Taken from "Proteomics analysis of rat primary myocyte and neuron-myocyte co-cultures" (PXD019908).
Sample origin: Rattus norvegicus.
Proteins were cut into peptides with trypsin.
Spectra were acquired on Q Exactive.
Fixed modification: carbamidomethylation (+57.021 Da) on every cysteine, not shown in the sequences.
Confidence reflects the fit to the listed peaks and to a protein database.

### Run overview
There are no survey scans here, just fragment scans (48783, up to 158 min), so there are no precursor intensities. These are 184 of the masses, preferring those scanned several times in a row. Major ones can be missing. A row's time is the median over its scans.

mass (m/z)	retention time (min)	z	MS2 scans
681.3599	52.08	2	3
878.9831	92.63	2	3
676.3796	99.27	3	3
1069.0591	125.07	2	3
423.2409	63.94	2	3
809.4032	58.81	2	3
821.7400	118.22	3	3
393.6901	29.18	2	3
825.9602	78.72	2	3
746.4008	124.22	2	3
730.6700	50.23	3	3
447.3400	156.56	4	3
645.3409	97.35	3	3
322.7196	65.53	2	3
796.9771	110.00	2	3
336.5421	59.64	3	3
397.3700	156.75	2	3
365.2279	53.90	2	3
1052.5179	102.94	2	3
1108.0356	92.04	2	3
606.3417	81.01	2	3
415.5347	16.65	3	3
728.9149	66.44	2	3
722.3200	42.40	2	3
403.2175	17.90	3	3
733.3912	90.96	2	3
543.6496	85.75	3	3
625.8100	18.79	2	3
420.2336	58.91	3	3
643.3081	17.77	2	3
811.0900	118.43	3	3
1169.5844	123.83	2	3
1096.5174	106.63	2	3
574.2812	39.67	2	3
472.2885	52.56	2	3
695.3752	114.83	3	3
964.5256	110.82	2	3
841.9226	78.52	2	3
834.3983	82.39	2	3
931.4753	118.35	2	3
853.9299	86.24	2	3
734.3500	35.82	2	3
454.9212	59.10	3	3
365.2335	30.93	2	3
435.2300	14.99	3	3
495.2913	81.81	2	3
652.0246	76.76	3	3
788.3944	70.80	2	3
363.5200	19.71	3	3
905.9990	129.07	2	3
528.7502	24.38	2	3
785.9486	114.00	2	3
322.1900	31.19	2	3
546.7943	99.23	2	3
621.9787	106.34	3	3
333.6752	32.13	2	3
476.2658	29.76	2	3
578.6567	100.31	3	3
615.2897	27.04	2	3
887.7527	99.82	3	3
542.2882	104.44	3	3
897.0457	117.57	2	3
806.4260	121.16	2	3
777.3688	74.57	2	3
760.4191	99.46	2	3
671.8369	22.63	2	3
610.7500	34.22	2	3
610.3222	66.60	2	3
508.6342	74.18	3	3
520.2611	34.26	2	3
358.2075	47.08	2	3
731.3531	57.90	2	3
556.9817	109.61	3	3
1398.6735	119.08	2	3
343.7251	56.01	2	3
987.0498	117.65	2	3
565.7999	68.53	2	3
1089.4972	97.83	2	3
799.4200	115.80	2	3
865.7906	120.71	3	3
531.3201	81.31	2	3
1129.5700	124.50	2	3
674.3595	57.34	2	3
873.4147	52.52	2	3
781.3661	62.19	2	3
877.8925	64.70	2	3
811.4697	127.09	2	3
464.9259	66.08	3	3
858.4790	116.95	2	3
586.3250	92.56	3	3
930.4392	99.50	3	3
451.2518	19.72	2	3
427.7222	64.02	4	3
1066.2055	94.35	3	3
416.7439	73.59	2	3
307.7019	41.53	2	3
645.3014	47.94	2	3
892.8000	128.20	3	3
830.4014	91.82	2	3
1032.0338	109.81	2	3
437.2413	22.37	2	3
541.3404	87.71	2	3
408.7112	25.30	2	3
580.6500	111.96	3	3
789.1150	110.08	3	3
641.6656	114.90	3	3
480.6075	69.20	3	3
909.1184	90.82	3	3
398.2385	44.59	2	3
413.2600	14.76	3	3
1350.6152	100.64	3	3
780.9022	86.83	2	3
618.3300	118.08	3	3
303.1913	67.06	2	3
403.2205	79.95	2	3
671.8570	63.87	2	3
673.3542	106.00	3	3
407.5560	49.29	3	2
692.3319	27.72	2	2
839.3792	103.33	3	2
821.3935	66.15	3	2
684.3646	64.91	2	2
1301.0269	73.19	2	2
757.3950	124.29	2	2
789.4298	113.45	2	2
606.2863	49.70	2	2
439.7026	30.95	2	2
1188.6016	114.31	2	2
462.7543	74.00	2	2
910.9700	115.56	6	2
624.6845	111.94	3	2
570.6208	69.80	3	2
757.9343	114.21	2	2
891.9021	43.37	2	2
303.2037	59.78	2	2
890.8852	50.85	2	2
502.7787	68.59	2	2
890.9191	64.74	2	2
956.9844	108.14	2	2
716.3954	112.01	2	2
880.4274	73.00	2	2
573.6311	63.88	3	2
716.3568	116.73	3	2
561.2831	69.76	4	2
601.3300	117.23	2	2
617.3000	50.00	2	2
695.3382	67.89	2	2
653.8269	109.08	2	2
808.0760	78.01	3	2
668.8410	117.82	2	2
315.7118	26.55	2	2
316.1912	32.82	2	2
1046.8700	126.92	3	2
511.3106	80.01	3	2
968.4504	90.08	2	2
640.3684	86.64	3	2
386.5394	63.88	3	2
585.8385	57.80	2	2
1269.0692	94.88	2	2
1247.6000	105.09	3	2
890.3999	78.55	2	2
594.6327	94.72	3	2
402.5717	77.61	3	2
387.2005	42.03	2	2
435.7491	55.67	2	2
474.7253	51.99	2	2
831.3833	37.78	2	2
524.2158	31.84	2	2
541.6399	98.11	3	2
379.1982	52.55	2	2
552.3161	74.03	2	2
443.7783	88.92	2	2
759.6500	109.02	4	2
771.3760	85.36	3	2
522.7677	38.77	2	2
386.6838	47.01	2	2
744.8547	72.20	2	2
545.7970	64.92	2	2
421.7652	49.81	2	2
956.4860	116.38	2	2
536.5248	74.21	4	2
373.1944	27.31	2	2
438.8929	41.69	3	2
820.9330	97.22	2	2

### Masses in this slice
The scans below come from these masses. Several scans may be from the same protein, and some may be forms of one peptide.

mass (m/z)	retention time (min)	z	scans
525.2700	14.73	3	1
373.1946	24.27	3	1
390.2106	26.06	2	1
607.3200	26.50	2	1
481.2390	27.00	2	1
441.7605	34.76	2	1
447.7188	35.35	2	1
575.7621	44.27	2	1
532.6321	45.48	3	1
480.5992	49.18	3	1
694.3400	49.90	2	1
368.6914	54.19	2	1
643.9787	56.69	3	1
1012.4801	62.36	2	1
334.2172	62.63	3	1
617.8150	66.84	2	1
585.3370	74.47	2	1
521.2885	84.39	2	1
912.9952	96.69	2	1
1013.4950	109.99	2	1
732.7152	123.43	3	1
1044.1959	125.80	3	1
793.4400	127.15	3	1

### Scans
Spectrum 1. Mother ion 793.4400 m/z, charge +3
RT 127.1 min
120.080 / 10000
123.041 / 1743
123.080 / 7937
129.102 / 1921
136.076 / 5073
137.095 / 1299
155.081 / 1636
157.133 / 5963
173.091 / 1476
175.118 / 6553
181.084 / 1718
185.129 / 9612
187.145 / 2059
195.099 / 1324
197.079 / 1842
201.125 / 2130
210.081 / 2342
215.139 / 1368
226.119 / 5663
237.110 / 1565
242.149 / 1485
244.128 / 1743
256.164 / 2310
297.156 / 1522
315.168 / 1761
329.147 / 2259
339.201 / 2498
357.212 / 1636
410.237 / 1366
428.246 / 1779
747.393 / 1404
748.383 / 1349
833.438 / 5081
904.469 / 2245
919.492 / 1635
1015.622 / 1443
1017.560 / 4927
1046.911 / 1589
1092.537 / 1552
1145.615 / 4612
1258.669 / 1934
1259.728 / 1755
Fragment matches: 120.080 [imm F] | 136.076 [imm Y] | 155.081 [internal AT-H2O] | 157.133 [a2] | 173.091 [internal AT] | 175.118 [y1] | 185.129 [b2] | 226.119 [internal AAT-H2O] | 242.149 [internal LQ] | 244.128 [internal AAT] | 256.164 [b3] | 315.168 [internal AATA] | 339.201 [b4-H2O] | 357.212 [b4] | 410.237 [b5-H2O] | 428.246 [b5] | 833.438 [y7] | 904.469 [y8] | 1017.560 [y9] | 1145.615 [y10] | 1258.669 [y11]
Possible sequences:
#1 LAATALGGGFFLLQLASHTGYIR selected as M+1, 0.90

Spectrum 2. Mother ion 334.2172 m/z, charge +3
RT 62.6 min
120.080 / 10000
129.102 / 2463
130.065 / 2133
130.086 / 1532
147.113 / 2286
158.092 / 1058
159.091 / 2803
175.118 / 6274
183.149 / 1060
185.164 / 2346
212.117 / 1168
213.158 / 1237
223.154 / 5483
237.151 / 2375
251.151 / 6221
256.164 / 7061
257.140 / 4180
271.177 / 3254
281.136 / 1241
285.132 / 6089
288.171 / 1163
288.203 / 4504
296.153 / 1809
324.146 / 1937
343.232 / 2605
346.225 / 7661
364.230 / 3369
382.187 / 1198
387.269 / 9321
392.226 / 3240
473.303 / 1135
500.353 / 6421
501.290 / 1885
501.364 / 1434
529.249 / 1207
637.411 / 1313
Fragment matches: 158.092 [y1-NH3] | 175.118 [y1] | 185.164 [internal LV-CO] | 213.158 [internal LV] | 223.154 [a2] | 251.151 [b2] | 271.177 [y2-NH3] | 288.203 [y2] | 346.225 [b3-H2O] | 364.230 [b3] | 387.269 [y3] | 500.353 [y4] | 501.290 [b4] | 637.411 [y5]
Possible sequences:
#1 HILHLVLR, 0.99

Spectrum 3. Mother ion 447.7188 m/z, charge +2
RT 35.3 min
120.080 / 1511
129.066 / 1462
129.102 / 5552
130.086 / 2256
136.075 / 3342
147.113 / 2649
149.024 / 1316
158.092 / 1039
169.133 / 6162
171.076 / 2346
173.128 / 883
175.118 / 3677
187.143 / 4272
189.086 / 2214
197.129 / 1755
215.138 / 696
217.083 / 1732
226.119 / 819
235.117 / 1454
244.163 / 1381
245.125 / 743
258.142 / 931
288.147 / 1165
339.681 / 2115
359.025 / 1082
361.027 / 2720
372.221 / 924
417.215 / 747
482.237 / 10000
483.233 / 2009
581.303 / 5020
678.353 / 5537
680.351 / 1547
Fragment matches: 136.075 [imm Y] | 158.092 [y1-NH3] | 169.133 [internal PV-CO] | 175.118 [y1] | 189.086 [a2] | 197.129 [internal PV] | 217.083 [b2] | 245.125 [y2-NH3] | 339.681 [y6^2] | 417.215 [internal PVGY] | 482.237 [y4] | 581.303 [y5] | 678.353 [y6]
Possible sequences:
#1 TDPVGYSR, 0.95

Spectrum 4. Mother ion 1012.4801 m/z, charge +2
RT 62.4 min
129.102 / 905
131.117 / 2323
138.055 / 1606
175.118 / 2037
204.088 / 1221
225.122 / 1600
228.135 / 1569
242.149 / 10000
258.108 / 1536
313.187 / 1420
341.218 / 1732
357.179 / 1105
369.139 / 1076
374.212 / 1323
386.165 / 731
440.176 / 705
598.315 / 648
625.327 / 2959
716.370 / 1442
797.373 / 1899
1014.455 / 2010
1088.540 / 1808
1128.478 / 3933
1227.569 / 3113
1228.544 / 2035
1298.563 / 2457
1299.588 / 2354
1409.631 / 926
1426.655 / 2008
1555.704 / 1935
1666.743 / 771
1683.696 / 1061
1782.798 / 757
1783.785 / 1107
Fragment matches: 175.118 [y1] | 225.122 [b2-NH3] | 228.135 [internal QV] | 242.149 [b2] | 258.108 [internal QE] | 341.218 [b3] | 386.165 [internal QEQ] | 598.315 [b5] | 625.327 [y5] | 797.373 [y7] | 1128.478 [y10] | 1227.569 [b11] | 1298.563 [y12] | 1409.631 [y13-NH3] | 1426.655 [y13] | 1555.704 [y14] | 1666.743 [y15-NH3] | 1782.798 [y16]
Possible sequences:
#1 LQVQEQAVDSEGDSSLYR, 0.99

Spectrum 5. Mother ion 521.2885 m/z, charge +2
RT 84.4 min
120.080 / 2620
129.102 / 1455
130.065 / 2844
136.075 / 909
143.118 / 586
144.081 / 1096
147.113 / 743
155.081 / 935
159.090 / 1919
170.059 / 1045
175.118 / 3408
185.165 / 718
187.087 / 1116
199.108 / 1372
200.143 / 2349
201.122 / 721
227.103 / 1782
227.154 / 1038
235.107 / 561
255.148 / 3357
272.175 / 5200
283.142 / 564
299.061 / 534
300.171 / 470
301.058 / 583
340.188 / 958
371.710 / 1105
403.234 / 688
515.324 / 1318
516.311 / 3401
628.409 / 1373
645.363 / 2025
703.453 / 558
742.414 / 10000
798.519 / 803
Fragment matches: 159.090 [imm W] | 175.118 [y1] | 199.108 [internal PE-CO] | 227.103 [internal PE] | 272.175 [a2] | 300.171 [b2] | 340.188 [internal LPE] | 371.710 [y6^2] | 403.234 [y3] | 516.311 [y4] | 645.363 [y5] | 742.414 [y6]
Possible sequences:
#1 WLPELVER, 0.99

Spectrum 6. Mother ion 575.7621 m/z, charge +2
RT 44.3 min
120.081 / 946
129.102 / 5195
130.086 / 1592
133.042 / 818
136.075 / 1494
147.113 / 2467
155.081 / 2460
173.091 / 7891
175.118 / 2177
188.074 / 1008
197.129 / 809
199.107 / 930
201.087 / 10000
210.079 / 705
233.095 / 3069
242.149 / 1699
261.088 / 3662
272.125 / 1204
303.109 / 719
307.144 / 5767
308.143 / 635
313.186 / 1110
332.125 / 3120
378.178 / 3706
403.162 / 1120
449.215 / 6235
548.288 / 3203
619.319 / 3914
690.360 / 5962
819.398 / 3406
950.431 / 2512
Fragment matches: 129.102 [y1-H2O] | 130.086 [y1-NH3] | 133.042 [imm C(cam)] | 147.113 [y1] | 173.091 [a2] | 201.087 [b2] | 233.095 [internal EM-CO] | 242.149 [internal AAV] | 261.088 [internal EM] | 303.109 [internal AAC] | 307.144 [y2] | 313.186 [internal AAVA] | 332.125 [b3] | 378.178 [y3] | 403.162 [internal MEAA] | 449.215 [y4] | 548.288 [y5] | 619.319 [y6] | 690.360 [y7] | 819.398 [y8] | 950.431 [y9]
Possible sequences:
#1 AEMEAAVAACK, 0.99

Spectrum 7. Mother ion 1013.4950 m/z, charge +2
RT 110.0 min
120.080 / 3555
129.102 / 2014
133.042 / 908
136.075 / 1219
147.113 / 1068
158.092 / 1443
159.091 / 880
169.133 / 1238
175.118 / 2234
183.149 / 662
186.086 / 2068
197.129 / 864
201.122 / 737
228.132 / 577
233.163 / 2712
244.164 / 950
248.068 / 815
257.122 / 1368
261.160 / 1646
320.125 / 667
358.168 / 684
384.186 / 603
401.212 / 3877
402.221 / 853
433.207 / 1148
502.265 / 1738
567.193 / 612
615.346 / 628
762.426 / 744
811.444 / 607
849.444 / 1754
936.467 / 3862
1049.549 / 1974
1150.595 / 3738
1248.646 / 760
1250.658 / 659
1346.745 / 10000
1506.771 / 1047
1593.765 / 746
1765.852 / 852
Fragment matches: 120.080 [imm F] | 133.042 [imm C(cam)] | 158.092 [y1-NH3] | 169.133 [internal PV-CO] | 175.118 [y1] | 197.129 [internal PV] | 201.122 [internal VT] | 233.163 [a2] | 248.068 [internal SC] | 261.160 [b2] | 320.125 [internal FGD] | 384.186 [y3-NH3] | 401.212 [y3] | 433.207 [b4] | 502.265 [y4] | 615.346 [y5] | 762.426 [y6] | 849.444 [y7] | 936.467 [y8] | 1049.549 [y9] | 1150.595 [y10] | 1346.745 [y12] | 1506.771 [y13] | 1593.765 [y14] | 1765.852 [y16]
Possible sequences:
#1 LFGDSCPVTLSSFLTPER, 0.99

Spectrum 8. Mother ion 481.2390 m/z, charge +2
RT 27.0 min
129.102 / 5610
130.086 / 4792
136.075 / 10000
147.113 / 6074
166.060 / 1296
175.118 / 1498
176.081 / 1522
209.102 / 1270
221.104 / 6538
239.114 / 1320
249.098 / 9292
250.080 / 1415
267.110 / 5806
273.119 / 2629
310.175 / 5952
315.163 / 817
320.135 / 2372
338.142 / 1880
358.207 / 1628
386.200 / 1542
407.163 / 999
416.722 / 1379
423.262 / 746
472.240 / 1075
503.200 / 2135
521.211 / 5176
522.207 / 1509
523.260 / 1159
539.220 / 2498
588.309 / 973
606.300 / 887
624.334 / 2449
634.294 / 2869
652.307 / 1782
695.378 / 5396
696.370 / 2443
Fragment matches: 129.102 [y1-H2O] | 130.086 [y1-NH3] | 136.075 [imm Y] | 147.113 [y1] | 209.102 [internal HA] | 239.114 [a2] | 249.098 [b2-H2O] | 267.110 [b2] | 273.119 [internal ASN] | 310.175 [y2] | 320.135 [b3-H2O] | 338.142 [b3] | 407.163 [b4-H2O] | 416.722 [y7^2] | 423.262 [y3] | 472.240 [p-H2O^2] | 521.211 [b5-H2O] | 539.220 [b5] | 624.334 [y5] | 634.294 [b6-H2O] | 652.307 [b6] | 695.378 [y6]
Possible sequences:
#1 EHASNIYK, 0.99

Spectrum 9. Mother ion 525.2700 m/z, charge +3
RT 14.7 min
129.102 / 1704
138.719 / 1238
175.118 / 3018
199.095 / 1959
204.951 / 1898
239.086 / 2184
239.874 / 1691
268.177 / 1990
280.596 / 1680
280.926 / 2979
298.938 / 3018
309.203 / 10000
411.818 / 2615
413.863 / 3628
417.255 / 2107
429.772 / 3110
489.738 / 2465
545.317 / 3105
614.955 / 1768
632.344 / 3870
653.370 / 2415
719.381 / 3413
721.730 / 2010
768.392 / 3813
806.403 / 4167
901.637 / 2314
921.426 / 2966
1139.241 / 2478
Fragment matches: 175.118 [y1] | 268.177 [b2-NH3] | 417.255 [y3] | 545.317 [y4] | 632.344 [y5] | 653.370 [b6] | 719.381 [y6] | 768.392 [b7] | 806.403 [y7] | 921.426 [y8]
Possible sequences:
#1 KRPAAEDSSSQNKR, 0.99

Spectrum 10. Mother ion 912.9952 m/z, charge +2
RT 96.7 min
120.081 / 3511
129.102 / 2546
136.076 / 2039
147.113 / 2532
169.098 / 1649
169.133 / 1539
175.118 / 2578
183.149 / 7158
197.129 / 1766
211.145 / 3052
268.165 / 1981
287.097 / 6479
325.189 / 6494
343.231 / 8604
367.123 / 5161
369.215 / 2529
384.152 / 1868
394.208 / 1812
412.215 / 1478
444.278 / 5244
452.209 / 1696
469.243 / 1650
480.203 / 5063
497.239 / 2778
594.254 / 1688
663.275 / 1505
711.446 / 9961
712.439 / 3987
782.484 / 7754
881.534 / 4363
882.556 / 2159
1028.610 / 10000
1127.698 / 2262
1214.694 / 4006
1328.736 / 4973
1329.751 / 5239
Fragment matches: no assignments
Possible sequences: none found

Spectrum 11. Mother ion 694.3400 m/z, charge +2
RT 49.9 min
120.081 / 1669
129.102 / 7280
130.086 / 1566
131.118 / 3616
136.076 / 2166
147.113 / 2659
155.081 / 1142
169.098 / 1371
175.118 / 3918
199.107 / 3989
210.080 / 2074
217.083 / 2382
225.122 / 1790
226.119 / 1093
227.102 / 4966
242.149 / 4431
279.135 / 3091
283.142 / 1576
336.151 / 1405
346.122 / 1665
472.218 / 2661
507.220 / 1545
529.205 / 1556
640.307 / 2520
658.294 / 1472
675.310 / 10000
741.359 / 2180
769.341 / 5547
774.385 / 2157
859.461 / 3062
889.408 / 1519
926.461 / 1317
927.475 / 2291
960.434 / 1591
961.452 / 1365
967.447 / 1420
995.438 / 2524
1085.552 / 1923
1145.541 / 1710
Fragment matches: 129.102 [y1-H2O] | 130.086 [y1-NH3] | 147.113 [y1] | 225.122 [b2-NH3] | 242.149 [b2] | 283.142 [internal PAN] | 472.218 [y9-NH3^2] | 507.220 [y4] | 529.205 [internal PANMD] | 658.294 [y6-NH3] | 675.310 [y6] | 774.385 [y7] | 889.408 [y8] | 960.434 [y9] | 1145.541 [y11]
Possible sequences:
#1 LQNAADVPANMDK selected as M+1, 0.90

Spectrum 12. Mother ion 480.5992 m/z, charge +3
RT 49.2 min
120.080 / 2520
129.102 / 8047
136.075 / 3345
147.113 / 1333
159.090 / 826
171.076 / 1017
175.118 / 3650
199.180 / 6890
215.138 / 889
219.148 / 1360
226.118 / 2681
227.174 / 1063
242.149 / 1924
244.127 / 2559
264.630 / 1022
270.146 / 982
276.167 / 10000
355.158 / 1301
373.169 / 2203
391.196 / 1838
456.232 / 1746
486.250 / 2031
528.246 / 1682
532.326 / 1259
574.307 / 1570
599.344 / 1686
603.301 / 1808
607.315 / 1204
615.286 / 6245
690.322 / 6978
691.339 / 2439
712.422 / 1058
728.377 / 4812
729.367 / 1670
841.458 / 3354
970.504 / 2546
Fragment matches: 175.118 [y1] | 199.180 [a2] | 227.174 [b2] | 264.630 [y4^2] | 276.167 [y2] | 391.196 [y3] | 528.246 [y4] | 574.307 [b10-NH3^2] | 599.344 [b5] | 607.315 [y10^2] | 615.286 [y5] | 712.422 [b6] | 728.377 [y6] | 841.458 [y7] | 970.504 [y8]
Possible sequences:
#1 LIDKEIISHDTR, 0.99

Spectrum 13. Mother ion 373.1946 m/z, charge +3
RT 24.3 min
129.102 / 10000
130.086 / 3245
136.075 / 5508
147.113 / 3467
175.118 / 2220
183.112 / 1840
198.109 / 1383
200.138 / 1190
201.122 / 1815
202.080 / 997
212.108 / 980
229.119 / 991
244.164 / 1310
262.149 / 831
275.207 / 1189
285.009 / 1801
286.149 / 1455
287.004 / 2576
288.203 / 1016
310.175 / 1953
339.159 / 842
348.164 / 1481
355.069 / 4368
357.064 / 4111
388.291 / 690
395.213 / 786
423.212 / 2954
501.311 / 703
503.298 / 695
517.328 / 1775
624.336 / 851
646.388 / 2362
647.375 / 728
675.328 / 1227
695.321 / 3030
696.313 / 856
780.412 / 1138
Relative to scan 8, the neutral mass is about 156.10 Da heavier. The peaks in common include scan 8's y1, y2 and y5. Shifted by that mass: scan 8's b2 to 423.212 (b3 here), b5 to 695.321 (b6 here).
Fragment matches: 129.102 [y1-H2O] | 130.086 [y1-NH3] | 136.075 [imm Y] | 147.113 [y1] | 212.108 [b3^2] | 286.149 [b2] | 310.175 [y2] | 339.159 [b6-H2O^2] | 348.164 [b6^2] | 395.213 [a3] | 423.212 [b3] | 624.336 [y5] | 695.321 [b6]
Possible sequences:
#1 REHASNIYK, 0.99

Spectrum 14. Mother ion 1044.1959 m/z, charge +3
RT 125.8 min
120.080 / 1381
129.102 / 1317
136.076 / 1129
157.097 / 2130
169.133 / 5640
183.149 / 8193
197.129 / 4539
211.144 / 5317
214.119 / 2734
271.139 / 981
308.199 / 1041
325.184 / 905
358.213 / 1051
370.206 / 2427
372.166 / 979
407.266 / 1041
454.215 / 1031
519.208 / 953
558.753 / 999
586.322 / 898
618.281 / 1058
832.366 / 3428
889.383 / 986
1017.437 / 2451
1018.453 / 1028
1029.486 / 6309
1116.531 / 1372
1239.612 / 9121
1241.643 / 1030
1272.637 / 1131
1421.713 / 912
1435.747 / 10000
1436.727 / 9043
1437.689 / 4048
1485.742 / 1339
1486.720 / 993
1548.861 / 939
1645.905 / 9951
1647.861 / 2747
Fragment matches: 120.080 [imm F] | 129.102 [internal VG-CO] | 136.076 [imm Y] | 157.097 [internal VG] | 169.133 [internal VP-CO] | 183.149 [internal PI-CO] | 197.129 [internal VP] | 211.144 [internal PI] | 214.119 [internal VN] | 271.139 [internal GVN] | 308.199 [internal PIP] | 372.166 [b3] | 407.266 [internal VPIP] | 519.208 [b4] | 558.753 [b10^2] | 618.281 [b5] | 832.366 [b7] | 889.383 [b8] | 1017.437 [b9] | 1029.486 [y9] | 1116.531 [b10] | 1239.612 [y11] | 1421.713 [b14-CH4SO] | 1435.747 [y13] | 1485.742 [b14] | 1645.905 [y15]
Possible sequences:
#1 YAHM(+15.99)VDVGQVGVNVPIPVPLPMFSFTGSR, 0.90

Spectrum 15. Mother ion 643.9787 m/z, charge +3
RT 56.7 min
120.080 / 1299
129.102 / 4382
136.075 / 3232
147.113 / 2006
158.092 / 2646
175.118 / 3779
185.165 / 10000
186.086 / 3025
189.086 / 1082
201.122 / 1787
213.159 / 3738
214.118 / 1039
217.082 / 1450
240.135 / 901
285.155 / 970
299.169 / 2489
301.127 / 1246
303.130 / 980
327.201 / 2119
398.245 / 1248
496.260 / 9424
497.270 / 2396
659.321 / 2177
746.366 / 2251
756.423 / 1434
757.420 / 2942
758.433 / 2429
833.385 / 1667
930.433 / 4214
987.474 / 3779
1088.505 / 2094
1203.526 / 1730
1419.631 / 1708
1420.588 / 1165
Fragment matches: 136.075 [imm Y] | 158.092 [y1-NH3] | 175.118 [y1] | 185.165 [a2] | 186.086 [internal NA] | 189.086 [internal SE-CO] | 201.122 [internal LS] | 213.159 [b2] | 214.118 [internal VN] | 217.082 [internal SE] | 285.155 [internal VNA] | 299.169 [internal NAL] | 327.201 [b3] | 496.260 [y4] | 659.321 [y5] | 833.385 [y7] | 930.433 [y8] | 1088.505 [y10] | 1203.526 [y11]
Possible sequences:
#1 LVNALSEDTGPSSYPSHR, 0.99

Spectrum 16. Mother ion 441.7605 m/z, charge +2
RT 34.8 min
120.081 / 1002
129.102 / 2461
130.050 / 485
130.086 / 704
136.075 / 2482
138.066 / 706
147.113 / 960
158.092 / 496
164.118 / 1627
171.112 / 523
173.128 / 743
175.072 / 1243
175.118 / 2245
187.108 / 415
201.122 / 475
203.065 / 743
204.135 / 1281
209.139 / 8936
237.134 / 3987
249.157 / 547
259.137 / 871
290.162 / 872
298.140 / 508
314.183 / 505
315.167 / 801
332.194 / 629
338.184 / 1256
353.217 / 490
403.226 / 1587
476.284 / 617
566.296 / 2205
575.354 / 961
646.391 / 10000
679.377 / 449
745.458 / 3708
Fragment matches: 158.092 [y1-NH3] | 171.112 [internal VA] | 173.128 [internal VT-CO] | 175.118 [y1] | 201.122 [internal VT] | 209.139 [a2] | 237.134 [b2] | 259.137 [y2-NH3] | 290.162 [b3-H2O] | 476.284 [y4] | 575.354 [y5] | 646.391 [y6] | 745.458 [y7]
Possible sequences:
#1 HVAVTVTR, 0.99

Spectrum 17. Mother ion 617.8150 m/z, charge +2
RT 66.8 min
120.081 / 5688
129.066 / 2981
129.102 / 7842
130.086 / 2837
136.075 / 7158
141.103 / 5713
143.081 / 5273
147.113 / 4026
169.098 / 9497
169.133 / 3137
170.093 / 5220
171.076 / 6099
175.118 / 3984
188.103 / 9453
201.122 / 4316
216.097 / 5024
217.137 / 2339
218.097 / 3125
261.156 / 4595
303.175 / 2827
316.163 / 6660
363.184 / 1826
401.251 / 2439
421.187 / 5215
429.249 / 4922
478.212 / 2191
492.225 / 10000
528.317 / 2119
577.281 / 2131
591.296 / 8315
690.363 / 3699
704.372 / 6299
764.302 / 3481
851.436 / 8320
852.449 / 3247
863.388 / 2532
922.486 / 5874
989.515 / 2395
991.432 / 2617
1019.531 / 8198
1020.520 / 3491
Fragment matches: 120.081 [imm F] | 129.102 [y1-H2O] | 130.086 [y1-NH3] | 141.103 [internal PA-CO] | 147.113 [y1] | 169.098 [internal PA] | 188.103 [a2] | 216.097 [b2] | 261.156 [y2] | 316.163 [internal PAF] | 421.187 [y3] | 429.249 [internal PAFL] | 492.225 [y4] | 528.317 [internal PAFLV] | 591.296 [y5] | 704.372 [y6] | 851.436 [y7] | 922.486 [y8] | 1019.531 [y9]
Possible sequences:
#1 NTPAFLVACNK, 0.99

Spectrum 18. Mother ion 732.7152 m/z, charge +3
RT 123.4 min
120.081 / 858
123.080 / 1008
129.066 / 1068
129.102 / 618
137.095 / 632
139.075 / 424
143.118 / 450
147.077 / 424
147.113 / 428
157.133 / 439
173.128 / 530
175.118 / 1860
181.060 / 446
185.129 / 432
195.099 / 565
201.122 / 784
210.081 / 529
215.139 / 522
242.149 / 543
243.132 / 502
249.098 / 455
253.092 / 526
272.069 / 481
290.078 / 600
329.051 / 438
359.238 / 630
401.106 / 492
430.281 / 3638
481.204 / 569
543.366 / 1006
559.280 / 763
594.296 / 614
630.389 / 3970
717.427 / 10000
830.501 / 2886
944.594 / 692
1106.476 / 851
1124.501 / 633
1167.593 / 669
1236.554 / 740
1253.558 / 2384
Fragment matches: 157.133 [internal LA-CO] | 173.128 [internal LS-CO] | 175.118 [y1] | 185.129 [internal LA] | 201.122 [internal LS] | 215.139 [internal EL-CO] | 242.149 [internal QI] | 243.132 [internal EL] | 253.092 [internal HD] | 272.069 [b2-H2O] | 290.078 [b2] | 359.238 [y3] | 401.106 [b3-H2O] | 430.281 [y4] | 481.204 [internal HDVE] | 543.366 [y5] | 630.389 [y6] | 717.427 [y7] | 830.501 [y8] | 1106.476 [b9-H2O] | 1124.501 [b9] | 1253.558 [b10]
Possible sequences:
#1 ECEQILHDVELLSSLALAR, 0.99

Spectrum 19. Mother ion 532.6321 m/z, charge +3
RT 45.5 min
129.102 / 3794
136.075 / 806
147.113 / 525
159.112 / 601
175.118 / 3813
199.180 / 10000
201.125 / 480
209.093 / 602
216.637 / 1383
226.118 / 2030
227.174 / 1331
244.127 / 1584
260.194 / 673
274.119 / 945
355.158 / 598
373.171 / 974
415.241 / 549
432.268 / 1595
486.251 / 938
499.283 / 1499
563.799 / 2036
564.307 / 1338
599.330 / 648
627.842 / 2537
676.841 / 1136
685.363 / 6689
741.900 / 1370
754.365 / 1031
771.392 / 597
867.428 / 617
Against scan 12, this peptide measures about 156.10 Da heavier. The peaks in common include scan 12's b2, b5 and y1. Moved by the same mass, divided by the ion's charge: scan 12's y2 to 432.268 (y3 here), y5 to 771.392 (y6 here), y10^2 to 685.363 (y11^2 here).
Fragment matches: 175.118 [y1] | 199.180 [a2] | 216.637 [y3^2] | 227.174 [b2] | 244.127 [internal DK] | 355.158 [internal DKE-H2O] | 373.171 [internal DKE] | 415.241 [y3-NH3] | 432.268 [y3] | 486.251 [internal IDKE] | 499.283 [y8^2] | 563.799 [y9^2] | 599.330 [b5] | 627.842 [y10^2] | 676.841 [y11-NH3^2] | 685.363 [y11^2] | 741.900 [y12^2] | 754.365 [y6-NH3] | 771.392 [y6] | 867.428 [y7-NH3]
Possible sequences:
#1 LIDKEIISHDTRR, 0.99

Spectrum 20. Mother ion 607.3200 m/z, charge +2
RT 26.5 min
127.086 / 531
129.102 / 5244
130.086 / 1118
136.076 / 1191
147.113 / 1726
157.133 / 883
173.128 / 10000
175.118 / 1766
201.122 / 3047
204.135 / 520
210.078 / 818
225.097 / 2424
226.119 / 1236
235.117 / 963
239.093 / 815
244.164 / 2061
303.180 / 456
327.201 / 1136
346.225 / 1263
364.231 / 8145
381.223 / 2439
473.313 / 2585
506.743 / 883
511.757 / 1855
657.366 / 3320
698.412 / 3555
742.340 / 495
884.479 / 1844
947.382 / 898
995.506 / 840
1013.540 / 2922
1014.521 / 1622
Fragment matches: 129.102 [y1-H2O] | 130.086 [y1-NH3] | 147.113 [y1] | 173.128 [a2] | 201.122 [b2] | 226.119 [internal PQ] | 327.201 [internal PTK] | 473.313 [y4] | 698.412 [y6] | 884.479 [y8] | 995.506 [y9-H2O] | 1013.540 [y9]
Possible sequences:
#1 TVEGEPQPTKK, 0.90

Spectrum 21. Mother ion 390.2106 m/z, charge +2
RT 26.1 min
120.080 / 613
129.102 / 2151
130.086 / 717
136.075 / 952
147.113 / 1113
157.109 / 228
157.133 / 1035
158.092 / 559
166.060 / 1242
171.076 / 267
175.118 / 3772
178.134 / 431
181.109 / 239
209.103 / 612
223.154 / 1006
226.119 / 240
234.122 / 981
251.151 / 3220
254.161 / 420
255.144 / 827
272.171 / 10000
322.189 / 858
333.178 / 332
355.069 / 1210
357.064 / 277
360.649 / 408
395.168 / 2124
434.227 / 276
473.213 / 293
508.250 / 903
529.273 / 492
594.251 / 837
Fragment matches: 157.109 [y1-H2O] | 158.092 [y1-NH3] | 175.118 [y1] | 181.109 [internal HA-CO] | 209.103 [internal HA] | 223.154 [a2] | 251.151 [b2] | 254.161 [y2-H2O] | 255.144 [y2-NH3] | 272.171 [y2] | 322.189 [b3] | 395.168 [internal HAAD] | 508.250 [b5] | 529.273 [y5]
Possible sequences:
#1 LHAADPR, 0.90

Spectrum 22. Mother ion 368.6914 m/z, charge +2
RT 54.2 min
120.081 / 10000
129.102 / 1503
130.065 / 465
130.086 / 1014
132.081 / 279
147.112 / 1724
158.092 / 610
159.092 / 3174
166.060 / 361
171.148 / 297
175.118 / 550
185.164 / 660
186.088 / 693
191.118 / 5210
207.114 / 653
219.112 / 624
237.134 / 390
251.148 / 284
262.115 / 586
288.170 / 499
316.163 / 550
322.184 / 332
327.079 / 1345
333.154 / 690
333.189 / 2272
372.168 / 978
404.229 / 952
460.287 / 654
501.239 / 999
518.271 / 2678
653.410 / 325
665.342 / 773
Fragment matches: 120.081 [imm F] | 158.092 [a2] | 175.118 [y1] | 186.088 [b2] | 333.154 [b3] | 404.229 [y4] | 665.342 [y6]
Possible sequences:
#1 ANFSAAR, 0.85
#2 ANFASAR, 0.05
These differ by one swap of neighbours.

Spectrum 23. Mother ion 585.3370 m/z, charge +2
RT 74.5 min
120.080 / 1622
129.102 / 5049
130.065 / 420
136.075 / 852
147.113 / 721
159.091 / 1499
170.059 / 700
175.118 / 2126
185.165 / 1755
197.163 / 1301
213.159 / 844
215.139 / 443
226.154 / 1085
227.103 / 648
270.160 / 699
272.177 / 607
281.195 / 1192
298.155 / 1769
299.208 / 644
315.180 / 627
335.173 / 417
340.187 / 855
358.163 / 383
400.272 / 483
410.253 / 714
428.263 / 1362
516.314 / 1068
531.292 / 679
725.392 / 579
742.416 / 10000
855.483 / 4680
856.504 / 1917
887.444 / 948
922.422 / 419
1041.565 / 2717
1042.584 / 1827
Relative to scan 5, the neutral mass is about 128.10 Da heavier. Shared peaks include that scan's y1, y4 and y6. Shifted by that mass: scan 5's b2 to 428.263 (b3 here).
Fragment matches: 159.091 [imm W] | 175.118 [y1] | 185.165 [internal LV-CO] | 213.159 [internal LV] | 227.103 [internal PE] | 298.155 [b2-NH3] | 315.180 [b2] | 340.187 [internal LPE] | 400.272 [a3] | 410.253 [b3-H2O] | 428.263 [b3] | 516.314 [y4] | 742.416 [y6] | 855.483 [y7] | 1041.565 [y8]
Possible sequences:
#1 KWLPELVER, 0.99

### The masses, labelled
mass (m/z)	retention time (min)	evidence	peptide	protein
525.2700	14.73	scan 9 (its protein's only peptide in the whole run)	KRPAAEDSSSQNKR	Cdkn1b (rests on one peptide)
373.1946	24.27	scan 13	REHASNIYK	Cd151
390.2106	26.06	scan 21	LHAADPR	Man2c1
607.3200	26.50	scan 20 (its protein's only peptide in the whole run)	TVEGEPQPTKK	Pikfyve (rests on one peptide)
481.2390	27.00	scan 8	EHASNIYK	Cd151
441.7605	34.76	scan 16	HVAVTVTR	Cmklr1
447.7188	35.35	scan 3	TDPVGYSR	Cmklr1
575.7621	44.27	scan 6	AEMEAAVAACK	Aldh6a1
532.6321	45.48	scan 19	LIDKEIISHDTRR	Cyb5r3
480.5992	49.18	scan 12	LIDKEIISHDTR	Cyb5r3
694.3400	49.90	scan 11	LQNAADVPANMDK selected as M+1	Nt5c2
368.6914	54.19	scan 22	ANFSAAR	Sacs
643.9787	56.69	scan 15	LVNALSEDTGPSSYPSHR	Cmklr1
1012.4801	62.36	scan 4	LQVQEQAVDSEGDSSLYR	Tmem175
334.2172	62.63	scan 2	HILHLVLR	Tmem175
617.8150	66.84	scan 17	NTPAFLVACNK	Signal recognition particle receptor subunit beta (Q7TP24)
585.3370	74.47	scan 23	KWLPELVER	Aldh6a1
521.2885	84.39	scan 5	WLPELVER	Aldh6a1
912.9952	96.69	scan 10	unknown	-
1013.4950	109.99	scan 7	LFGDSCPVTLSSFLTPER	Man2c1
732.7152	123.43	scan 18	ECEQILHDVELLSSLALAR	Man2c1
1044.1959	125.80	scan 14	YAHM(+15.99)VDVGQVGVNVPIPVPLPMFSFTGSR	Aldh6a1
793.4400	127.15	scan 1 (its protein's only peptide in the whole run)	LAATALGGGFFLLQLASHTGYIR selected as M+1	Fundc2 (rests on one peptide)

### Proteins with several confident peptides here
- Scans 2 and 4: 2 peptides of Endosomal/lysosomal proton channel TMEM175 (Tmem175, Q6AY05). These scans cover residues 4-21 and 181-188 of its 499 residues.
- Scans 3, 15 and 16: 3 peptides of Chemerin-like receptor 1 (Cmklr1, O35786). These scans cover residues 208-223 and 333-350 of its 372 residues.
- Scans 5, 6, 14 and 23: 4 peptides of Methylmalonate-semialdehyde/malonate-semialdehyde dehydrogenase [acylating], mitochondrial (Aldh6a1, Q02253). These scans cover residues 77-87, 331-339 and 460-488 of its 535 residues.
- Scans 7, 18 and 21: 3 peptides of Alpha-mannosidase 2C1 (Man2c1, P21139). These scans cover residues 35-52, 133-139 and 534-552 of its 1040 residues.
- Scans 8 and 13: 2 peptides of CD151 antigen (Cd151, Q9QZA6). These scans cover residues 195-203 of its 253 residues.
- Scans 12 and 19: 2 peptides of NADH-cytochrome b5 reductase 3 (Cyb5r3, P20070). These scans cover residues 47-59 of its 301 residues.